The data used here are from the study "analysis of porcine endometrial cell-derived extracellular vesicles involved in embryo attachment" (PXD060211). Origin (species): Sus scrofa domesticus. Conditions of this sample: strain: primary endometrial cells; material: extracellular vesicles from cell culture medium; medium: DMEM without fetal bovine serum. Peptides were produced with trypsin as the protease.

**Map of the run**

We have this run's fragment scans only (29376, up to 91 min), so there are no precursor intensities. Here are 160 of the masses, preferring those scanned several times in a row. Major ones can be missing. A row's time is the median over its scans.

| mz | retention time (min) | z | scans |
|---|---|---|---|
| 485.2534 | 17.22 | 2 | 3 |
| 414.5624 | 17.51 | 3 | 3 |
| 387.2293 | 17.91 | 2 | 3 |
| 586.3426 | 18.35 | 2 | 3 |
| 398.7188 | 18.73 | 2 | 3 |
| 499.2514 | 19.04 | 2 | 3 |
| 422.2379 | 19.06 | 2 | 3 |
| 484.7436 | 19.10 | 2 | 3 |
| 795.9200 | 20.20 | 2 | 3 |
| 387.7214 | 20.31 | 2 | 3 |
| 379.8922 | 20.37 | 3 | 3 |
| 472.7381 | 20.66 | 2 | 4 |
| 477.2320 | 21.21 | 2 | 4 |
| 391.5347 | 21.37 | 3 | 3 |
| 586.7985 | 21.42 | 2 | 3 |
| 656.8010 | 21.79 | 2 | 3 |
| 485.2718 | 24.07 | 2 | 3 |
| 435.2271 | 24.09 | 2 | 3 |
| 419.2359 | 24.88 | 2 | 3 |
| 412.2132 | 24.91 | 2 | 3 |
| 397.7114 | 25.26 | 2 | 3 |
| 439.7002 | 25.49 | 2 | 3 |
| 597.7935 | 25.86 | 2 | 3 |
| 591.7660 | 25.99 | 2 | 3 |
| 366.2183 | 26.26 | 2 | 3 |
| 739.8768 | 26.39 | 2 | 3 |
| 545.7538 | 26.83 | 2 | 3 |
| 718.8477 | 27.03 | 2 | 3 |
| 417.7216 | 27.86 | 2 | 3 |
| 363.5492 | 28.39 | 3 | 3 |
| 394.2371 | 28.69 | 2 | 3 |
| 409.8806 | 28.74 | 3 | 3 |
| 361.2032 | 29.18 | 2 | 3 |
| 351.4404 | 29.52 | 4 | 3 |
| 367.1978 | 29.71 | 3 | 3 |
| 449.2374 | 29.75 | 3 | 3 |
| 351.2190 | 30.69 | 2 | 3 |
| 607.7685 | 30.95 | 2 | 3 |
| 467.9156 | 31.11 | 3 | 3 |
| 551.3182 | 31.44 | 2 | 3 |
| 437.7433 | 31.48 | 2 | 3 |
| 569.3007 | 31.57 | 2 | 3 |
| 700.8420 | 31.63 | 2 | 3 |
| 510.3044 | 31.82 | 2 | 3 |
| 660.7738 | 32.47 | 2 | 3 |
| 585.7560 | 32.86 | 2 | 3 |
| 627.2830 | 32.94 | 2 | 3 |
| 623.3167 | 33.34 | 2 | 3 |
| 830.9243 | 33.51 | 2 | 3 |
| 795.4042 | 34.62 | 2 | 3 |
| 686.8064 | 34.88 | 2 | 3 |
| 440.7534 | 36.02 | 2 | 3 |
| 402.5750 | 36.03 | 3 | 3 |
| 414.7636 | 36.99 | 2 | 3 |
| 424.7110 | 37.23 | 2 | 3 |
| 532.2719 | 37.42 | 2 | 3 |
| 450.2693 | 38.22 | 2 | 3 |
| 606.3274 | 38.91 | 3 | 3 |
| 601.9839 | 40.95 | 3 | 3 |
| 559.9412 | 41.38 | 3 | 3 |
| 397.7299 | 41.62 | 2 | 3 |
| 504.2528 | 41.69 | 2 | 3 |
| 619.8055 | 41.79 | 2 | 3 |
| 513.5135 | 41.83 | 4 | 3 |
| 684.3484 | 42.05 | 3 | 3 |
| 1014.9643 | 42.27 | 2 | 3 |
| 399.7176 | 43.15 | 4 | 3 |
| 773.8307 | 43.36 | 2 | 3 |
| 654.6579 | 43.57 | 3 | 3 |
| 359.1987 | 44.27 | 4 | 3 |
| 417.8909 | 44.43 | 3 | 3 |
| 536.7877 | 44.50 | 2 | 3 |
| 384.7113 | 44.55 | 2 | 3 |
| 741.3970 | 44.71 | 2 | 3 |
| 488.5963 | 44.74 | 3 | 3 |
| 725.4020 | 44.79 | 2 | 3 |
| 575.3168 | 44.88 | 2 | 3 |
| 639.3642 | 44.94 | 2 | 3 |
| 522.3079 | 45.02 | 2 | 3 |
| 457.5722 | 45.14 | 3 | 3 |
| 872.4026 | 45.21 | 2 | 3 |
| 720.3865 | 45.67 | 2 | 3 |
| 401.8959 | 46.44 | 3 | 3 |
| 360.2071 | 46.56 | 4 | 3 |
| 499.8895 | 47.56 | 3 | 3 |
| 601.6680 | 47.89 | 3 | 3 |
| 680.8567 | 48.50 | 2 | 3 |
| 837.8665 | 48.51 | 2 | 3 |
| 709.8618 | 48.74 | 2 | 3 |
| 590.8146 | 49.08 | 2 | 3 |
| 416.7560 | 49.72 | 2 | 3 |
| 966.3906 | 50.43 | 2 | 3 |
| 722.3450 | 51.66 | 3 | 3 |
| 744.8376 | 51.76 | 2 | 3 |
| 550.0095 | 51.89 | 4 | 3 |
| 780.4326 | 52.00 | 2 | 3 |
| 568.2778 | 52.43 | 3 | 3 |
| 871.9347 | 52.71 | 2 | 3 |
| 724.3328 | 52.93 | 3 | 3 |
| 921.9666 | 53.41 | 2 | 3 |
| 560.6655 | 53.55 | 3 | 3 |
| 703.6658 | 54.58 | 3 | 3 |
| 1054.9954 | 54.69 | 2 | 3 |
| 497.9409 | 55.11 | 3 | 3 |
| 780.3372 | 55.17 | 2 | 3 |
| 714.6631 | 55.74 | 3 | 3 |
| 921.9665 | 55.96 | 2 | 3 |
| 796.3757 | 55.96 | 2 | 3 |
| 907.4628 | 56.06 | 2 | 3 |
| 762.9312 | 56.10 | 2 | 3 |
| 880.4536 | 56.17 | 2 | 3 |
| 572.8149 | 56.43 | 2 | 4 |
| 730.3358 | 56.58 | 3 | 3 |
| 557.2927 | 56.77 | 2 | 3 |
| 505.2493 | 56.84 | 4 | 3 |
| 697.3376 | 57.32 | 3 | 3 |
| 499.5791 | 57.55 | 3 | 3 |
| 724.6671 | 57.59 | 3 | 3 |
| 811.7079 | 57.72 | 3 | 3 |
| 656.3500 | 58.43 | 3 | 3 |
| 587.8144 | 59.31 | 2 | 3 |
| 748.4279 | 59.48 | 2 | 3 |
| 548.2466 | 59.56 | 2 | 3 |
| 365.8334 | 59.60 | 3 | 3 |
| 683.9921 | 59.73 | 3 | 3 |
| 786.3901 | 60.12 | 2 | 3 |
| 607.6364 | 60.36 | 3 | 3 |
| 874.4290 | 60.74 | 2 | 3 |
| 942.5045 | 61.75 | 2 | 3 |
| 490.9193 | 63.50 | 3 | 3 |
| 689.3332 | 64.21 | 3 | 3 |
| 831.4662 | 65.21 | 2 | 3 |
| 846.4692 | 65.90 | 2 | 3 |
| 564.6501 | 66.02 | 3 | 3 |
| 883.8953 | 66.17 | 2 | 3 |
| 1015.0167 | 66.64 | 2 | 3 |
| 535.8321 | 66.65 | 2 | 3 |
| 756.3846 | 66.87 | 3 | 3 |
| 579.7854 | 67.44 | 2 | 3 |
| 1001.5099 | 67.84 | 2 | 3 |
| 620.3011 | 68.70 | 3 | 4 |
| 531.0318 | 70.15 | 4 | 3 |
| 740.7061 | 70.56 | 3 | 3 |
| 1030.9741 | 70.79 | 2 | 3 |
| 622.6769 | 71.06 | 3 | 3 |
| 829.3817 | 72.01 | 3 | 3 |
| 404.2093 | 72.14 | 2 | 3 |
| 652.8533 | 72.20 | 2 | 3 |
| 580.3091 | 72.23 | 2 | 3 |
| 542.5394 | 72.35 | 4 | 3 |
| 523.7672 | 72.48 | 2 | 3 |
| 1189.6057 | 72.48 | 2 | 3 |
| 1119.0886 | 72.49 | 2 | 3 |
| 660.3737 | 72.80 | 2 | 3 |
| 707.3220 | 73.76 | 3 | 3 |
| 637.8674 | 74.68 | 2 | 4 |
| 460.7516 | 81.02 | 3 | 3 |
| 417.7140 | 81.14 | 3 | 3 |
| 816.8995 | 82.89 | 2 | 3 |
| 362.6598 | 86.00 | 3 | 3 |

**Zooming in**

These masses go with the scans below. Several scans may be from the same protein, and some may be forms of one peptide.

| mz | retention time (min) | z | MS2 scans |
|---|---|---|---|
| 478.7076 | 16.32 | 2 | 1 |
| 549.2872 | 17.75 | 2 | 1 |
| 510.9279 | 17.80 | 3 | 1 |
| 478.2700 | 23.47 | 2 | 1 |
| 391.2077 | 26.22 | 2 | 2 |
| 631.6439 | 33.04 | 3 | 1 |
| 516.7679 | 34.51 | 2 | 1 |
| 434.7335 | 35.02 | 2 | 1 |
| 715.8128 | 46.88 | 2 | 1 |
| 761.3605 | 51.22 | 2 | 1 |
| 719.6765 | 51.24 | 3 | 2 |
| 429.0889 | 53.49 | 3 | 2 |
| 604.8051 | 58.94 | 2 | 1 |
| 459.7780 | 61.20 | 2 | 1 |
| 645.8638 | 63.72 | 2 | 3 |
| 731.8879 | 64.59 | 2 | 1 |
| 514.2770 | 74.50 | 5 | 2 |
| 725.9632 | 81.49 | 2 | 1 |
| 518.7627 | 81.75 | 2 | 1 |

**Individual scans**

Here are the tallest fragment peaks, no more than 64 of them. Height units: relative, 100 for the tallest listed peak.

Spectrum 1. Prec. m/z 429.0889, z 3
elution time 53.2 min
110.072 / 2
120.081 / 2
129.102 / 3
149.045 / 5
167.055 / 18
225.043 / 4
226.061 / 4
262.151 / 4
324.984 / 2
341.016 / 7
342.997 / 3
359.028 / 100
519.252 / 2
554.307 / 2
Fragment annotation: no assignments
First choice: unknown

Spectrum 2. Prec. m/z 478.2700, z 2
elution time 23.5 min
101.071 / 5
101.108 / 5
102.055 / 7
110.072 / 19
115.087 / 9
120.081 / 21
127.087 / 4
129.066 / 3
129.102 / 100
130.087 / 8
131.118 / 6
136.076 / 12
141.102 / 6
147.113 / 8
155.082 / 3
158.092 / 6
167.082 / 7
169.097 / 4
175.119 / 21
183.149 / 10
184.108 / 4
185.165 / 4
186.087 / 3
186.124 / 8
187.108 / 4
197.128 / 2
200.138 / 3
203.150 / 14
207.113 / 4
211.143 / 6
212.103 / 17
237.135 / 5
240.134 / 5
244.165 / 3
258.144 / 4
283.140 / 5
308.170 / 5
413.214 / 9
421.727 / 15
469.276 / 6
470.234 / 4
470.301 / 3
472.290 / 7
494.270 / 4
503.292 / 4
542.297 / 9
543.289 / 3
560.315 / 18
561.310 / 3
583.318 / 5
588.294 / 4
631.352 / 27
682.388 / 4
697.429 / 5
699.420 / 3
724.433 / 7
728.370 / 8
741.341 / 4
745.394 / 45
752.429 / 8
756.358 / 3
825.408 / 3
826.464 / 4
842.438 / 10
Fragment annotation: 175.12 y1; 503.29 y4; 560.32 y5; 631.35 y6; 745.39 y7; 421.73 y8(2+); 211.14 b2; 158.09 y1-17; 543.29 y5-17; 728.37 y7-17; 413.21 y8-17(2+); 183.15 a2; 283.14 int(PNA); 101.07 imm Q
First choice: LPNAGTQVR (very strong)
Protein: Integrin alpha-6 (A0A8D0U0F9)

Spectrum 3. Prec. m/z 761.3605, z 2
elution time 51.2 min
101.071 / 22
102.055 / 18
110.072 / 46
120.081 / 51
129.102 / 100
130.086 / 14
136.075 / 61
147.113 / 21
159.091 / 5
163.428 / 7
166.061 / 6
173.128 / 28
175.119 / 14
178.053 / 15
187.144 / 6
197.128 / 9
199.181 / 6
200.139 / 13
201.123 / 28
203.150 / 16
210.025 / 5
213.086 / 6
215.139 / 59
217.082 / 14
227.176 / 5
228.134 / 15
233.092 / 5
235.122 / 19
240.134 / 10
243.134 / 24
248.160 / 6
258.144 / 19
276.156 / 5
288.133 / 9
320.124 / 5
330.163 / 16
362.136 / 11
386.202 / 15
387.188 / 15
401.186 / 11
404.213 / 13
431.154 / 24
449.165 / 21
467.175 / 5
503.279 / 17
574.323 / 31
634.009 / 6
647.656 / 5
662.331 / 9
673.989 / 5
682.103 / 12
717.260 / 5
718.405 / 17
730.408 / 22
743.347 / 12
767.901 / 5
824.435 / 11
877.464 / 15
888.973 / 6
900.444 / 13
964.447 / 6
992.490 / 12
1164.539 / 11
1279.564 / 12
Fragment annotation: 147.11 y1; 276.16 y2; 404.21 y3; 503.28 y4; 574.32 y5; 730.41 y7; 877.46 y8; 992.49 y9; 1164.54 y11; 1279.56 y12; 243.13 b2; 129.10 y1-18; 130.09 y1-17; 258.14 y2-18; 386.20 y3-18; 387.19 y3-17; 215.14 a2; 330.16 a3; 228.13 int(GVA); 320.12 int(DFG); 101.07 imm Q; 102.06 imm E; 120.08 imm F
First choice: IEDGN[+0.9840]DFGVAVQEK (strong)
Protein: Proteasome activator complex subunit 2 (PSME2, Q863Z0)

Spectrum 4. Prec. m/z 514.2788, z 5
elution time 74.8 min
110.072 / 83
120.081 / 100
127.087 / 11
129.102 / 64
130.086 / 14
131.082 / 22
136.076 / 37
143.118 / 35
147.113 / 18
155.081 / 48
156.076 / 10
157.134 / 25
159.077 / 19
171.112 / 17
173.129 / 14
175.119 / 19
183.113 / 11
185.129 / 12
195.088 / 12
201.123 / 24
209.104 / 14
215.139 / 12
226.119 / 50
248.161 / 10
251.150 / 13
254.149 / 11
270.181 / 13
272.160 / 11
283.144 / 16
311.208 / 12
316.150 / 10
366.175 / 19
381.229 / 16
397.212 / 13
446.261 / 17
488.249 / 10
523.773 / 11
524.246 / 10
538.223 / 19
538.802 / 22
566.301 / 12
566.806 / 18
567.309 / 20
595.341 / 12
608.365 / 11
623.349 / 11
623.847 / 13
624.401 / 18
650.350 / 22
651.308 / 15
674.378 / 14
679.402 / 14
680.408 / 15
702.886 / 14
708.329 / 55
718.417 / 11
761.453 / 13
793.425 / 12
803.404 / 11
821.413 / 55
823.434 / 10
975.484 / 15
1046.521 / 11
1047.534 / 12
Fragment annotation: no assignments
First choice: no confident match

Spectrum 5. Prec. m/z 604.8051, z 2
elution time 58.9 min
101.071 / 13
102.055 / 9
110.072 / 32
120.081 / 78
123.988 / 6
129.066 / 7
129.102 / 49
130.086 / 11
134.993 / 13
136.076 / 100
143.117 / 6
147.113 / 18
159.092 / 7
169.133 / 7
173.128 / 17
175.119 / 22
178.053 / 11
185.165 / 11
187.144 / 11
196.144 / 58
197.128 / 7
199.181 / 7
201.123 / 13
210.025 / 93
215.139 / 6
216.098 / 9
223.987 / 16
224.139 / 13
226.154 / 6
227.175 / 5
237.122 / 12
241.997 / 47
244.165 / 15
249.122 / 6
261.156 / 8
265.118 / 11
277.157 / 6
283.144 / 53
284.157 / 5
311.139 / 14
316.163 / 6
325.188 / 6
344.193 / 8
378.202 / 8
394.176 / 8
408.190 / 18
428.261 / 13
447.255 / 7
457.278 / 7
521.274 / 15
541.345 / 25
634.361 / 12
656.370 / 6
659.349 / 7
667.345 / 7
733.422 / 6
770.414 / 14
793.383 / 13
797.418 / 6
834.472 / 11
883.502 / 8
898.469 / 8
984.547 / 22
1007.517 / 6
Fragment annotation: 147.11 y1; 261.16 y2; 408.19 y3; 521.27 y4; 634.36 y5; 797.42 y6; 898.47 y7; 311.14 b2; 129.10 y1-18; 130.09 y1-17; 344.19 y3-64; 457.28 y4-64; 733.42 y6-64; 834.47 y7-64; 394.18 b3-18; 283.14 a2; 378.20 int(TYL); 120.08 imm F; 136.08 imm Y
First choice: YFTYLIM[+15.9949]NK (very strong)
Protein: Complement C3 (C3, P01025)

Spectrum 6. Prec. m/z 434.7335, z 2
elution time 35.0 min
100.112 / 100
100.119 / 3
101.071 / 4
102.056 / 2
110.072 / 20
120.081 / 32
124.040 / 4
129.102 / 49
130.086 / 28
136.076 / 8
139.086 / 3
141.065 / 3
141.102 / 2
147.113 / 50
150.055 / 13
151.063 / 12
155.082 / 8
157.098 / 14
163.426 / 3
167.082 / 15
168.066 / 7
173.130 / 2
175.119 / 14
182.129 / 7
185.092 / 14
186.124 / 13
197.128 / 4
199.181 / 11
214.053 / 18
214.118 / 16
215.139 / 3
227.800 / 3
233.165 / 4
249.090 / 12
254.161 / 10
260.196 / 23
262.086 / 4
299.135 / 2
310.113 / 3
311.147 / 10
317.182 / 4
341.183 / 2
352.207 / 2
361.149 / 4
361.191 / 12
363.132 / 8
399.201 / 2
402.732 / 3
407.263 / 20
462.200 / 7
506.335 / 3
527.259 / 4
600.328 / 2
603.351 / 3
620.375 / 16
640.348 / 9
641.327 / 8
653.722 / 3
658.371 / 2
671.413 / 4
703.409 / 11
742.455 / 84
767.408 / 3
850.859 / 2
Fragment annotation: 147.11 y1; 260.20 y2; 407.26 y3; 506.34 y4; 620.38 y5; 767.41 y6; 249.09 b2; 363.13 b3; 462.20 b4; 129.10 y1-18; 130.09 y1-17; 603.35 y5-17; 703.41 y6-64; 185.09 b2-64; 299.14 b3-64; 402.73 parent-64(2+); 120.08 imm F
First choice: TM[+15.9949]NVFLK (very strong)
Protein: Complement C3 (C3, P01025)

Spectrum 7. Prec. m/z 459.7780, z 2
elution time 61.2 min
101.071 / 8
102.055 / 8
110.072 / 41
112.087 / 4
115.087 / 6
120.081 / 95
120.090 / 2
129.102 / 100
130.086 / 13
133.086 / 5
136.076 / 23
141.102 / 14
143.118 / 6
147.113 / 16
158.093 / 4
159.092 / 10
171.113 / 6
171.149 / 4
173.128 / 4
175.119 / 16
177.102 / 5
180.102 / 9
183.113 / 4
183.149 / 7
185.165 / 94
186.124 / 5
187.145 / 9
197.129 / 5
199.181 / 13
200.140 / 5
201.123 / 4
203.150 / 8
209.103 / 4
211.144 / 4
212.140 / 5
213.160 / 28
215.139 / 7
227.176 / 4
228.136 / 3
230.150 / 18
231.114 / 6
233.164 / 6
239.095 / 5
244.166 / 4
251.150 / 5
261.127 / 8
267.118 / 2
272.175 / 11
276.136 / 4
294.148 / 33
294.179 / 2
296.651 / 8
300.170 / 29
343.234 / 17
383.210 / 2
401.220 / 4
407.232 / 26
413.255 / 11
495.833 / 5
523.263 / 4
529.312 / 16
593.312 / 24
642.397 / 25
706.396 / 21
Fragment annotation: 147.11 y1; 294.15 y2; 407.23 y3; 593.31 y4; 706.40 y5; 213.16 b2; 129.10 y1-18; 130.09 y1-17; 230.15 y2-64; 276.14 y2-18; 343.23 y3-64; 529.31 y4-64; 642.40 y5-64; 185.17 a2; 413.26 int(IIW); 159.09 imm W
First choice: VIIWLM[+15.9949]K (very strong)
Protein: Protein HP-20 homolog (LOC110258309, A0A4X1SQY6)

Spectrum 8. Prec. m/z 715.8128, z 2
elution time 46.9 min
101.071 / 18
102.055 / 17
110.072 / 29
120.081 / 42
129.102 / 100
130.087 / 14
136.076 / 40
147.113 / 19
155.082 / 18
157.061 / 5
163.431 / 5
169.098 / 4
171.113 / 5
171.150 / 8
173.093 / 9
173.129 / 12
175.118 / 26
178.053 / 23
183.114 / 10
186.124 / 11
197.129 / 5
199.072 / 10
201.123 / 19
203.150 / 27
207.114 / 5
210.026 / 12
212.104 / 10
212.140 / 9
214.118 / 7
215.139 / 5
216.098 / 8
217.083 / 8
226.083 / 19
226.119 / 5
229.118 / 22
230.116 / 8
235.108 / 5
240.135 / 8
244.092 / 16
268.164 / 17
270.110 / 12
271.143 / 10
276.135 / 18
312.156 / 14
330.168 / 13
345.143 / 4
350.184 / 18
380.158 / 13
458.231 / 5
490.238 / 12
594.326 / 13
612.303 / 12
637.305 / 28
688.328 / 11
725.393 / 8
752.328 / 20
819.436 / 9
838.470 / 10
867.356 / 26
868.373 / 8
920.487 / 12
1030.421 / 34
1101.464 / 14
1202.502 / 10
Fragment annotation: 175.12 y1; 490.24 y5; 637.31 y6; 752.33 y7; 867.36 y8; 1030.42 y9; 1101.46 y10; 1202.50 y11; 229.12 b2; 330.17 b3; 312.16 b3-18; 201.12 a2; 120.08 imm F; 136.08 imm Y
First choice: LDTAYDDFGNSGR (very strong)
Protein: Dipeptidyl peptidase 1 (A0A8D1JRG7)

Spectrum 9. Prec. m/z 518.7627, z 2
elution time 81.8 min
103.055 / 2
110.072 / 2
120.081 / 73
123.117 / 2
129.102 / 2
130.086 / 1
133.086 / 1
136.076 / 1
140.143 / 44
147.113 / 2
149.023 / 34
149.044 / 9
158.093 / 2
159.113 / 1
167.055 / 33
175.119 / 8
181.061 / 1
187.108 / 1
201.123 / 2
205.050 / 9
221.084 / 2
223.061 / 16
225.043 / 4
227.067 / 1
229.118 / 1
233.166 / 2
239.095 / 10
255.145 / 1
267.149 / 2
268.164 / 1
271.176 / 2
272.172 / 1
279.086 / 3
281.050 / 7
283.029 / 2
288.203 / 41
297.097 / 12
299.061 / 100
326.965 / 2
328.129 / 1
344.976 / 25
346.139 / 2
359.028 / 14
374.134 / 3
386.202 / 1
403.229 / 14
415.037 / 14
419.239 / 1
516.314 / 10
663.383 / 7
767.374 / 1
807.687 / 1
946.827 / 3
Fragment annotation: 175.12 y1; 288.20 y2; 403.23 y3; 516.31 y4; 663.38 y5; 227.07 b2; 374.13 b3; 158.09 y1-17; 271.18 y2-17; 386.20 y3-17; 346.14 a3; 120.08 imm F
First choice: [-17.0265]-QDFFIDLR (strong)
Protein: Complement C3 (C3, P01025)

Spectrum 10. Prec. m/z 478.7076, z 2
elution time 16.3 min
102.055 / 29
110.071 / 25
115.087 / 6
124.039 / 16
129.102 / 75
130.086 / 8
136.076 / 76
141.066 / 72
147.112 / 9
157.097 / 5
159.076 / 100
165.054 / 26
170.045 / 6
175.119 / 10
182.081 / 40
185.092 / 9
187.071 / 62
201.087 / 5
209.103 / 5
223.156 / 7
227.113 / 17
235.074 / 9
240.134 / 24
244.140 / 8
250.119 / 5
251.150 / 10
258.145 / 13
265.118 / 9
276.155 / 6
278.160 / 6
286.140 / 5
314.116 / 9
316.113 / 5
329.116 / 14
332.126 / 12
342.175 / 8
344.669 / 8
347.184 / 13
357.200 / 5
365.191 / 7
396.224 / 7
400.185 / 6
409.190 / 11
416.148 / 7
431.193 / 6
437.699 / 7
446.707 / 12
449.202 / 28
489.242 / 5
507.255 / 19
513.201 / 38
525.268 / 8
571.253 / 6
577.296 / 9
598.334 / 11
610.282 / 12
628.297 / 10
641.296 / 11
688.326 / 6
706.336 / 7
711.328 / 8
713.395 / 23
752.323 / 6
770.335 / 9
Fragment annotation: 182.08 y1; 329.12 y2; 416.15 y3; 513.20 y4; 641.30 y5; 770.34 y6; 187.07 b2; 316.11 b3; 628.30 b6; 265.12 y2-64; 449.20 y4-64; 577.30 y5-64; 706.34 y6-64; 752.32 y6-18; 610.28 b6-18; 711.33 b7-64; 159.08 a2; 446.71 parent-64(2+); 314.12 int(PSM[+15.9949]-18); 332.13 int(PSM[+15.9949]); 102.06 imm E; 136.08 imm Y
First choice: GEEKPSM[+15.9949]Y (very strong)
Protein: Proteasome activator complex subunit 2 (PSME2, Q863Z0)

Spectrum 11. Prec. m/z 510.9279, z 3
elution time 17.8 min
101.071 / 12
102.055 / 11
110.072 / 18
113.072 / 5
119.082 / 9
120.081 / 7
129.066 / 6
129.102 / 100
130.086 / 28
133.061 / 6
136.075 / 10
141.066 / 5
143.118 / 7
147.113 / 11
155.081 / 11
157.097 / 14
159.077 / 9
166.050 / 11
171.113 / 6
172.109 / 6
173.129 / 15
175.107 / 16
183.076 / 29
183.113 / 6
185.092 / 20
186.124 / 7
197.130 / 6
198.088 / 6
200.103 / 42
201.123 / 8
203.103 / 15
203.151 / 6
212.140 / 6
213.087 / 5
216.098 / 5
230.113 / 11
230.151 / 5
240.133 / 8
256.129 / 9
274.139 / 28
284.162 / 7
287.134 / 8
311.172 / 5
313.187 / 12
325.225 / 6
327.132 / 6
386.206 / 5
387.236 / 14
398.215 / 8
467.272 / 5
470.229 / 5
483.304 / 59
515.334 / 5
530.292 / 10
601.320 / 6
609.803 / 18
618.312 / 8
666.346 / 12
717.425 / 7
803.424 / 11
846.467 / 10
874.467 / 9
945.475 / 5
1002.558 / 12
Fragment annotation: 274.14 y3; 618.31 y6; 803.42 y8; 874.47 y9; 609.80 y13(2+); 666.35 y14(2+); 200.10 b2; 313.19 b3; 102.06 y1-18; 159.08 y2-18; 256.13 y3-18; 183.08 b2-17; 172.11 a2; 198.09 int(GGT-18); 216.10 int(GGT); 386.21 int(EAGK); 101.07 imm Q
First choice: AQLGGTEAGKSEKPGT (strong)
Protein: Heat shock protein beta-1 (HSPB1, Q5S1U1)

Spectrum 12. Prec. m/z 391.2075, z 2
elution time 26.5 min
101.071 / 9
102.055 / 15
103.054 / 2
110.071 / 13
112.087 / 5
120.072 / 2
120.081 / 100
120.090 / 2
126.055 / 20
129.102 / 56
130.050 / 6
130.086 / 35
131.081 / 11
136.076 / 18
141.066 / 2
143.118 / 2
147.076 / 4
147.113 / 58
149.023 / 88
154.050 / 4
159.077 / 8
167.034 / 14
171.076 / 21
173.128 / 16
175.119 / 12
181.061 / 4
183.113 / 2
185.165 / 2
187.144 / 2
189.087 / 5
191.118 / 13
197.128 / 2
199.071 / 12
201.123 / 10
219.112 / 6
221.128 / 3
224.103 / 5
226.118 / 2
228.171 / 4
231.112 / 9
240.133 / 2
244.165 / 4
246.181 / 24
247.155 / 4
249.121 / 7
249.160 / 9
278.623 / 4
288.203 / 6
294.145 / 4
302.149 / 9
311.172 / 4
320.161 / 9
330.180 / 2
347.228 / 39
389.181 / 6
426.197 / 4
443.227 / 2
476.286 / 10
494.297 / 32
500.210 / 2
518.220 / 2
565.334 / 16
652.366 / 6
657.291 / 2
Fragment annotation: 147.11 y1; 246.18 y2; 347.23 y3; 494.30 y4; 565.33 y5; 652.37 y6; 129.10 y1-18; 130.09 y1-17; 228.17 y2-18; 476.29 y4-18; 199.07 b2-18; 518.22 b5-18; 102.06 a1; 189.09 a2; 131.08 int(SA-28); 141.07 int(SA-18); 159.08 int(SA); 173.13 int(TV-28); 183.11 int(TV-18); 191.12 int(AF-28); 201.12 int(TV); 219.11 int(AF); 221.13 int(FT-28); 231.11 int(FT-18); 249.12 int(FT); 302.15 int(AFT-18); 320.16 int(AFT); 120.08 imm F
First choice: ESAFTVK (very strong)
Protein: Protein HP-20 homolog (LOC110258309, A0A4X1SQY6)

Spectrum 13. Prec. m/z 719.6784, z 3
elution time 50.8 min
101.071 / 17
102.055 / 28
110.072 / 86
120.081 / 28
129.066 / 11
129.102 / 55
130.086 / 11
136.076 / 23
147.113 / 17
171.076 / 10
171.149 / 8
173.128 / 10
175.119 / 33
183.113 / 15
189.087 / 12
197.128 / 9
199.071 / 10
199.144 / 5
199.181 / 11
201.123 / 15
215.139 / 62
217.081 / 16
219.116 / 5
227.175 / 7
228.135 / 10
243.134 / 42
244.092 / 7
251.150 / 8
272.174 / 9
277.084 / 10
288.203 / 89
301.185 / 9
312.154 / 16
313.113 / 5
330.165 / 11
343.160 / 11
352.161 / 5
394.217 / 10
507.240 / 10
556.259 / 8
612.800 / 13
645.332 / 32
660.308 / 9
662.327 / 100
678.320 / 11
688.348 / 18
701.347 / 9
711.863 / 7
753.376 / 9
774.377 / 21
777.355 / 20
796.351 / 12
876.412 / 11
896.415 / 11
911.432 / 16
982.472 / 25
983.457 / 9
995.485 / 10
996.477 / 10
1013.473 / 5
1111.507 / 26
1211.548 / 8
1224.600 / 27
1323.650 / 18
Fragment annotation: 175.12 y1; 288.20 y2; 645.33 y6; 774.38 y7; 911.43 y8; 982.47 y9; 1111.51 y10; 556.26 y10(2+); 1224.60 y11; 612.80 y11(2+); 1323.65 y12; 662.33 y12(2+); 711.86 y13(2+); 243.13 b2; 330.17 b3; 1013.47 y18-18(2+); 312.15 b3-18; 983.46 b18-17(2+); 215.14 a2; 171.15 int(VV-28); 189.09 int(ES-28); 199.07 int(ES-18); 199.14 int(VV); 217.08 int(ES); 277.08 int(EM[+15.9949]); 101.07 imm Q; 102.06 imm E; 110.07 imm H
First choice: LESEEM[+15.9949]VVLEAHEGQGDIR (very strong)
Protein: Complement C3 (C3, P01025)

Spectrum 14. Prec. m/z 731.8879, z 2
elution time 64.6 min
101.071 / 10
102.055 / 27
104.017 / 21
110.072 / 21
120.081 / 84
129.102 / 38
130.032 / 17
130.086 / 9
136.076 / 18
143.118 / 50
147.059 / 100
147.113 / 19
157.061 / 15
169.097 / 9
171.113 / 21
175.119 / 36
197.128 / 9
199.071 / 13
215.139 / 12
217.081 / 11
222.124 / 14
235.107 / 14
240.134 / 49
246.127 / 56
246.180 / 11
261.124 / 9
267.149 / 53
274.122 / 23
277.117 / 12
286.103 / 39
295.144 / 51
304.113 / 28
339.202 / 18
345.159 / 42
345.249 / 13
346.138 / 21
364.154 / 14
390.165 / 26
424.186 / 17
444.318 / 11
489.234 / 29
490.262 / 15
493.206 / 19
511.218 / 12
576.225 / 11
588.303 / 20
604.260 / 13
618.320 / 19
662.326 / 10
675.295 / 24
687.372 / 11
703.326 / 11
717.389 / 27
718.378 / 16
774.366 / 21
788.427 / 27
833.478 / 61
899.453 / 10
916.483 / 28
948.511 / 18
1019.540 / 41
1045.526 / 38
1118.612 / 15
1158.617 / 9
Fragment annotation: 147.11 y1; 246.18 y2; 345.25 y3; 444.32 y4; 833.48 y7; 948.51 y8; 1019.54 y9; 1118.61 y10; 171.11 b2; 345.16 b3; 129.10 y1-18; 130.09 y1-17; 143.12 a2; 390.17 int(PYE); 489.23 int(PYEV); 588.30 int(PYEVV); 687.37 int(PYEVVV); 102.06 imm E; 136.08 imm Y
First choice: GIC[+71.0371]VADPYEVVVK (strong)
Protein: Complement C3 (C3, P01025)
Another precursor seems to contribute: SSEIEQAVQSLDR (2+), giving 175.12 y1; 304.11 b3; 490.26 y4; 618.32 y5; 717.39 y6; 788.43 y7; 916.48 y8; 1045.53 y9; 1158.62 y10

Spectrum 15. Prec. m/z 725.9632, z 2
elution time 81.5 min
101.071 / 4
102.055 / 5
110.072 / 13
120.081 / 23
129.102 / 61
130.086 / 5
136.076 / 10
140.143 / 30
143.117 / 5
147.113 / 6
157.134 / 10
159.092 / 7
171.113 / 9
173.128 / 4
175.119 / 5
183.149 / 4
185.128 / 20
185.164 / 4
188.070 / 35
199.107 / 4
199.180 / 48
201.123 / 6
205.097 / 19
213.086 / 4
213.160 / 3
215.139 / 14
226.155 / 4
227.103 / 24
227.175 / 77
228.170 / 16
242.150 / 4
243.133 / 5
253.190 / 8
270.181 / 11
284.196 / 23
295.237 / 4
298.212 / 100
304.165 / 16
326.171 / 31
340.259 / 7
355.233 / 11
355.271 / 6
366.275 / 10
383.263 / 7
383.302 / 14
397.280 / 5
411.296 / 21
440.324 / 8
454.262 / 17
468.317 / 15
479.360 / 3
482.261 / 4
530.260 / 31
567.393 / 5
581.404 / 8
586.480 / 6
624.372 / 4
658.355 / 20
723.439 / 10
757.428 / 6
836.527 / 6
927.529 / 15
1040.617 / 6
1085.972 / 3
Fragment annotation: 205.10 y1; 304.17 y2; 530.26 y4; 658.36 y5; 757.43 y6; 927.53 y8; 1040.62 y9; 227.18 b2; 298.21 b3; 411.30 b4; 581.40 b6; 199.18 a2; 383.30 a4; 143.12 int(LG-28); 157.13 int(LA-28); 171.11 int(LG); 185.13 int(LA); 185.16 int(LV-28); 199.11 int(PE-28); 213.16 int(LV); 226.16 int(KP); 227.10 int(PE); 228.17 int(VK); 270.18 int(GLV); 284.20 int(LLG); 326.17 int(PEV); 355.23 int(ALLG); 383.26 int(LGLV); 397.28 int(LLGL); 102.06 imm E; 159.09 imm W
First choice: ILALLGLVKPEVW (strong)
Protein: Proteasome activator complex subunit 2 (PSME2, Q863Z0)

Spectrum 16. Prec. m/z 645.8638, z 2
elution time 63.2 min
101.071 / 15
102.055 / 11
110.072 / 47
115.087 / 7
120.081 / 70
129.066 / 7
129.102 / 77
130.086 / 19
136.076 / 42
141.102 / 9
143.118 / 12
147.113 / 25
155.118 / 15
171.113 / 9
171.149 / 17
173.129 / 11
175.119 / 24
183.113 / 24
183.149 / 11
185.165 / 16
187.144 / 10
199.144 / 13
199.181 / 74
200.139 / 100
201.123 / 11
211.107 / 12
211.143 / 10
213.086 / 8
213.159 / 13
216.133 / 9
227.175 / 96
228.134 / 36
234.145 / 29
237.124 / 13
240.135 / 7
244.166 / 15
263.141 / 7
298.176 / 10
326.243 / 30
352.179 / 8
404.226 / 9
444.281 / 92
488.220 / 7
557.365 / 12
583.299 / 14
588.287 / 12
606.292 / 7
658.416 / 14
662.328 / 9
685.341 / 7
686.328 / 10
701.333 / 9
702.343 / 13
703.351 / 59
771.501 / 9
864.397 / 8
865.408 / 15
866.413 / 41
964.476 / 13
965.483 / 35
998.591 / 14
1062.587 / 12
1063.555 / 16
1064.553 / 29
Fragment annotation: 147.11 y1; 234.15 y2; 444.28 y4; 557.37 y5; 658.42 y6; 771.50 y7; 1062.59 y10; 228.13 b2; 129.10 y1-18; 130.09 y1-17; 216.13 y2-18; 998.59 y10-64; 211.11 b2-17; 200.14 a2; 298.18 int(PLS)
First choice: NLSGM[+15.9949]LTLPLSK picked at isotope +1 (very strong)
Protein: Protein HP-20 homolog (LOC110258309, A0A4X1SQY6)

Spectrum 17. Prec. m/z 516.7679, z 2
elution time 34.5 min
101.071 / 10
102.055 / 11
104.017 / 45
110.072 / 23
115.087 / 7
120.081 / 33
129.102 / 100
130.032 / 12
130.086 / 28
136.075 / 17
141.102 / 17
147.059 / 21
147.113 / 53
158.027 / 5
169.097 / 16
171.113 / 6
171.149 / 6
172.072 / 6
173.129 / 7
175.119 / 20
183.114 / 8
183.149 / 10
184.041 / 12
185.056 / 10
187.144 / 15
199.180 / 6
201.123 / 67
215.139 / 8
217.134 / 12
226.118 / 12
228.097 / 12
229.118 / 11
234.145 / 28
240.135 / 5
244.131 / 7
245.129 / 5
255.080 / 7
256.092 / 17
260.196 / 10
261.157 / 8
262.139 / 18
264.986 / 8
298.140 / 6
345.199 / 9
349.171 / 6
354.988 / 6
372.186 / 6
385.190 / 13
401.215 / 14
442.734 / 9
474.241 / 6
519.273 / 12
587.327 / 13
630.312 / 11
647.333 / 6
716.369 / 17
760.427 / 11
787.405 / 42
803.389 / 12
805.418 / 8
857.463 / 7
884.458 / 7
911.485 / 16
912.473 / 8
Fragment annotation: 147.11 y1; 234.15 y2; 349.17 y3; 519.27 y5; 647.33 y6; 760.43 y7; 857.46 y8; 385.19 b3; 129.10 y1-18; 130.09 y1-17; 630.31 y6-17; 147.06 a1; 101.07 imm Q
First choice: C[+71.0371]PLQGLDSK picked at isotope +1 (strong)
Protein: Integrin alpha-6 (A0A8D0U0F9)

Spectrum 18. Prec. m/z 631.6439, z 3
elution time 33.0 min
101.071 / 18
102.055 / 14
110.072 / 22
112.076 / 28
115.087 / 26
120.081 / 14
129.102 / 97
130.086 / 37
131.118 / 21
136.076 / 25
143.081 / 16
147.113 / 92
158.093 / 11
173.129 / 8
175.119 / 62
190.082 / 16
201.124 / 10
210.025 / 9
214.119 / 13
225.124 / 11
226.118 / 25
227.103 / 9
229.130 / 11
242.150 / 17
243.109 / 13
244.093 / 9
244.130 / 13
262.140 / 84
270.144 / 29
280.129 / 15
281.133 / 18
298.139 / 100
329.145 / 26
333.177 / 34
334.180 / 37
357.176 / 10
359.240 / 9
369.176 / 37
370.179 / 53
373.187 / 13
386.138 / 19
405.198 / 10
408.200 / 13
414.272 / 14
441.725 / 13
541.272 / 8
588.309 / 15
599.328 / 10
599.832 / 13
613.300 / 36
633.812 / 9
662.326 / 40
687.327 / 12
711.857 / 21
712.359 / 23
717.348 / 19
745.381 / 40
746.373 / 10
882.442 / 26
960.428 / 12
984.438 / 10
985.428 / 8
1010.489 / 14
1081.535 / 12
Fragment annotation: 175.12 y1; 588.31 y5; 717.35 y6; 405.20 b3; 687.33 b6; 408.20 b7(2+); 158.09 y1-17; 882.44 y15-18(2+); 541.27 b5-18; 101.07 imm Q; 102.06 imm E; 110.07 imm H
First choice: [-17.0265]-QHRPGQQM[+15.9949]TLEIQGDR (strong)
Protein: a variant or close relative of Complement C3 (C3, P01025)

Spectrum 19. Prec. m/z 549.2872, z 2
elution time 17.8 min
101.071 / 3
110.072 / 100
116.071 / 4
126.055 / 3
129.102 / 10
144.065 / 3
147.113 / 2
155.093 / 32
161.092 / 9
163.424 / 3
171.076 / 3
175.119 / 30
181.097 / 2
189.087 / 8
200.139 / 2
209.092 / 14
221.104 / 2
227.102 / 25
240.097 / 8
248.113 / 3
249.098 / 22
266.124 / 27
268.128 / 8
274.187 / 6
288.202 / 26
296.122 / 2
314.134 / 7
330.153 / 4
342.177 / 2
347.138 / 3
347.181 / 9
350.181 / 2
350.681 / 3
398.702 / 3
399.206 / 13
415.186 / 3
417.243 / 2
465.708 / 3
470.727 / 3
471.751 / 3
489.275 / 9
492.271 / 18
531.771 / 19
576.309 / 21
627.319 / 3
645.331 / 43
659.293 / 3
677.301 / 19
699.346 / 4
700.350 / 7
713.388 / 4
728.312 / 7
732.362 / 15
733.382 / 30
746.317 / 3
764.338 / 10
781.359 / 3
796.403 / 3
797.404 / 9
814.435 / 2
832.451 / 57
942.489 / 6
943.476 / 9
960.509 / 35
Fragment annotation: 175.12 y1; 288.20 y2; 417.24 y3; 733.38 y6; 832.45 y7; 960.51 y8; 266.12 b2; 814.44 y7-18; 943.48 y8-17; 471.75 y8-18(2+); 248.11 b2-18; 249.10 b2-17; 347.18 b3-18; 161.09 int(ST-28); 171.08 int(ST-18); 189.09 int(ST); 101.07 imm Q; 110.07 imm H
First choice: HQVSTQEIR (very strong)
Protein: Protein HP-20 homolog (LOC110258309, A0A4X1SQY6)

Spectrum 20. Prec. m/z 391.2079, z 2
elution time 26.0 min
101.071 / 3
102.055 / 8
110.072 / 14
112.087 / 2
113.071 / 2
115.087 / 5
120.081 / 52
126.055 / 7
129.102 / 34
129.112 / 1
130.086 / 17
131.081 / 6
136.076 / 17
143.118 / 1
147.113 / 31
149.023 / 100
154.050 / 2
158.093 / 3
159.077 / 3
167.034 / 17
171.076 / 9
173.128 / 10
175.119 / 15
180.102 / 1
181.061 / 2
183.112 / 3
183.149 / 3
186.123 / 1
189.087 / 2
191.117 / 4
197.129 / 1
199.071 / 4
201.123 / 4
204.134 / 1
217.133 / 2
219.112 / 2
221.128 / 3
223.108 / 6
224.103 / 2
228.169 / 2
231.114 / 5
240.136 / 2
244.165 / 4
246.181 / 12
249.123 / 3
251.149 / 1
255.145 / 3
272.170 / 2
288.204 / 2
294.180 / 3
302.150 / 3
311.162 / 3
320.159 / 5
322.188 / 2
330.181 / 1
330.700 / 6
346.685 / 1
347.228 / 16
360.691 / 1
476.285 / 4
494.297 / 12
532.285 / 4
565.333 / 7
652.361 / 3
The same precursor as scan 12. Shared peaks include scan 12's y1, y2, y3, y4, y5 and y6.
Fragment annotation: 147.11 y1; 246.18 y2; 347.23 y3; 494.30 y4; 565.33 y5; 652.36 y6; 129.10 y1-18; 130.09 y1-17; 228.17 y2-18; 476.29 y4-18; 199.07 b2-18; 102.06 a1; 189.09 a2; 302.15 int(AFT-18); 320.16 int(AFT); 120.08 imm F
First choice: ESAFTVK (very strong)
Protein: Protein HP-20 homolog (LOC110258309, A0A4X1SQY6)

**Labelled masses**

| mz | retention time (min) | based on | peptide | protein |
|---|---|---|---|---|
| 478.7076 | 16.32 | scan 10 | GEEKPSM[+15.9949]Y | PSME2 |
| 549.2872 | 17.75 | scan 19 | HQVSTQEIR | Protein HP-20 homolog (A0A4X1SQY6) |
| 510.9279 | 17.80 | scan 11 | AQLGGTEAGKSEKPGT | HSPB1 |
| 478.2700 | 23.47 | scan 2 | LPNAGTQVR | Integrin alpha-6 (A0A8D0U0F9) |
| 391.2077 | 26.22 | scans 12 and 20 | ESAFTVK | Protein HP-20 homolog (A0A4X1SQY6) |
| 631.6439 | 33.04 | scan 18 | [-17.0265]-QHRPGQQM[+15.9949]TLEIQGDR | a variant or close relative of C3 |
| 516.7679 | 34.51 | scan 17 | C[+71.0371]PLQGLDSK picked at isotope +1 | Integrin alpha-6 (A0A8D0U0F9) |
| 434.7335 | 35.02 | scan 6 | TM[+15.9949]NVFLK | C3 |
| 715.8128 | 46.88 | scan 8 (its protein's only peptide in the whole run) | LDTAYDDFGNSGR | Dipeptidyl peptidase 1 (A0A8D1JRG7) (rests on one peptide) |
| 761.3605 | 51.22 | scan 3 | IEDGN[+0.9840]DFGVAVQEK | PSME2 |
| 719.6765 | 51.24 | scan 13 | LESEEM[+15.9949]VVLEAHEGQGDIR | C3 |
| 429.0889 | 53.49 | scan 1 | unassigned | - |
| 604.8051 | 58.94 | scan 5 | YFTYLIM[+15.9949]NK | C3 |
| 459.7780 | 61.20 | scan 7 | VIIWLM[+15.9949]K | Protein HP-20 homolog (A0A4X1SQY6) |
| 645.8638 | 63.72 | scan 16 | NLSGM[+15.9949]LTLPLSK picked at isotope +1 | Protein HP-20 homolog (A0A4X1SQY6) |
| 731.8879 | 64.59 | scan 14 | GIC[+71.0371]VADPYEVVVK | C3 |
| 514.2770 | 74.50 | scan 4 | unassigned | - |
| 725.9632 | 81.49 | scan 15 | ILALLGLVKPEVW | PSME2 |
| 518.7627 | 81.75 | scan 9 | [-17.0265]-QDFFIDLR | C3 |

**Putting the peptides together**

- Scans 2 and 17: 2 peptides of Integrin alpha-6 (A0A8D0U0F9). These scans cover residues 978-986 and 1029-1037 of its 1130 residues.
- Scans 3, 10 and 15: 3 peptides of Proteasome activator complex subunit 2 (PSME2, Q863Z0). These scans cover residues 100-112, 132-145 and 232-239 of its 239 residues.
- Scans 5, 6, 9, 13, 14 and 18: 6 peptides of Complement C3 (C3, P01025) or of its close relatives.
- Scans 7, 12, 16, 19 and 20: 4 peptides of Protein HP-20 homolog (LOC110258309, A0A4X1SQY6). These scans cover residues 66-72, 125-131 and 140-160 of its 189 residues.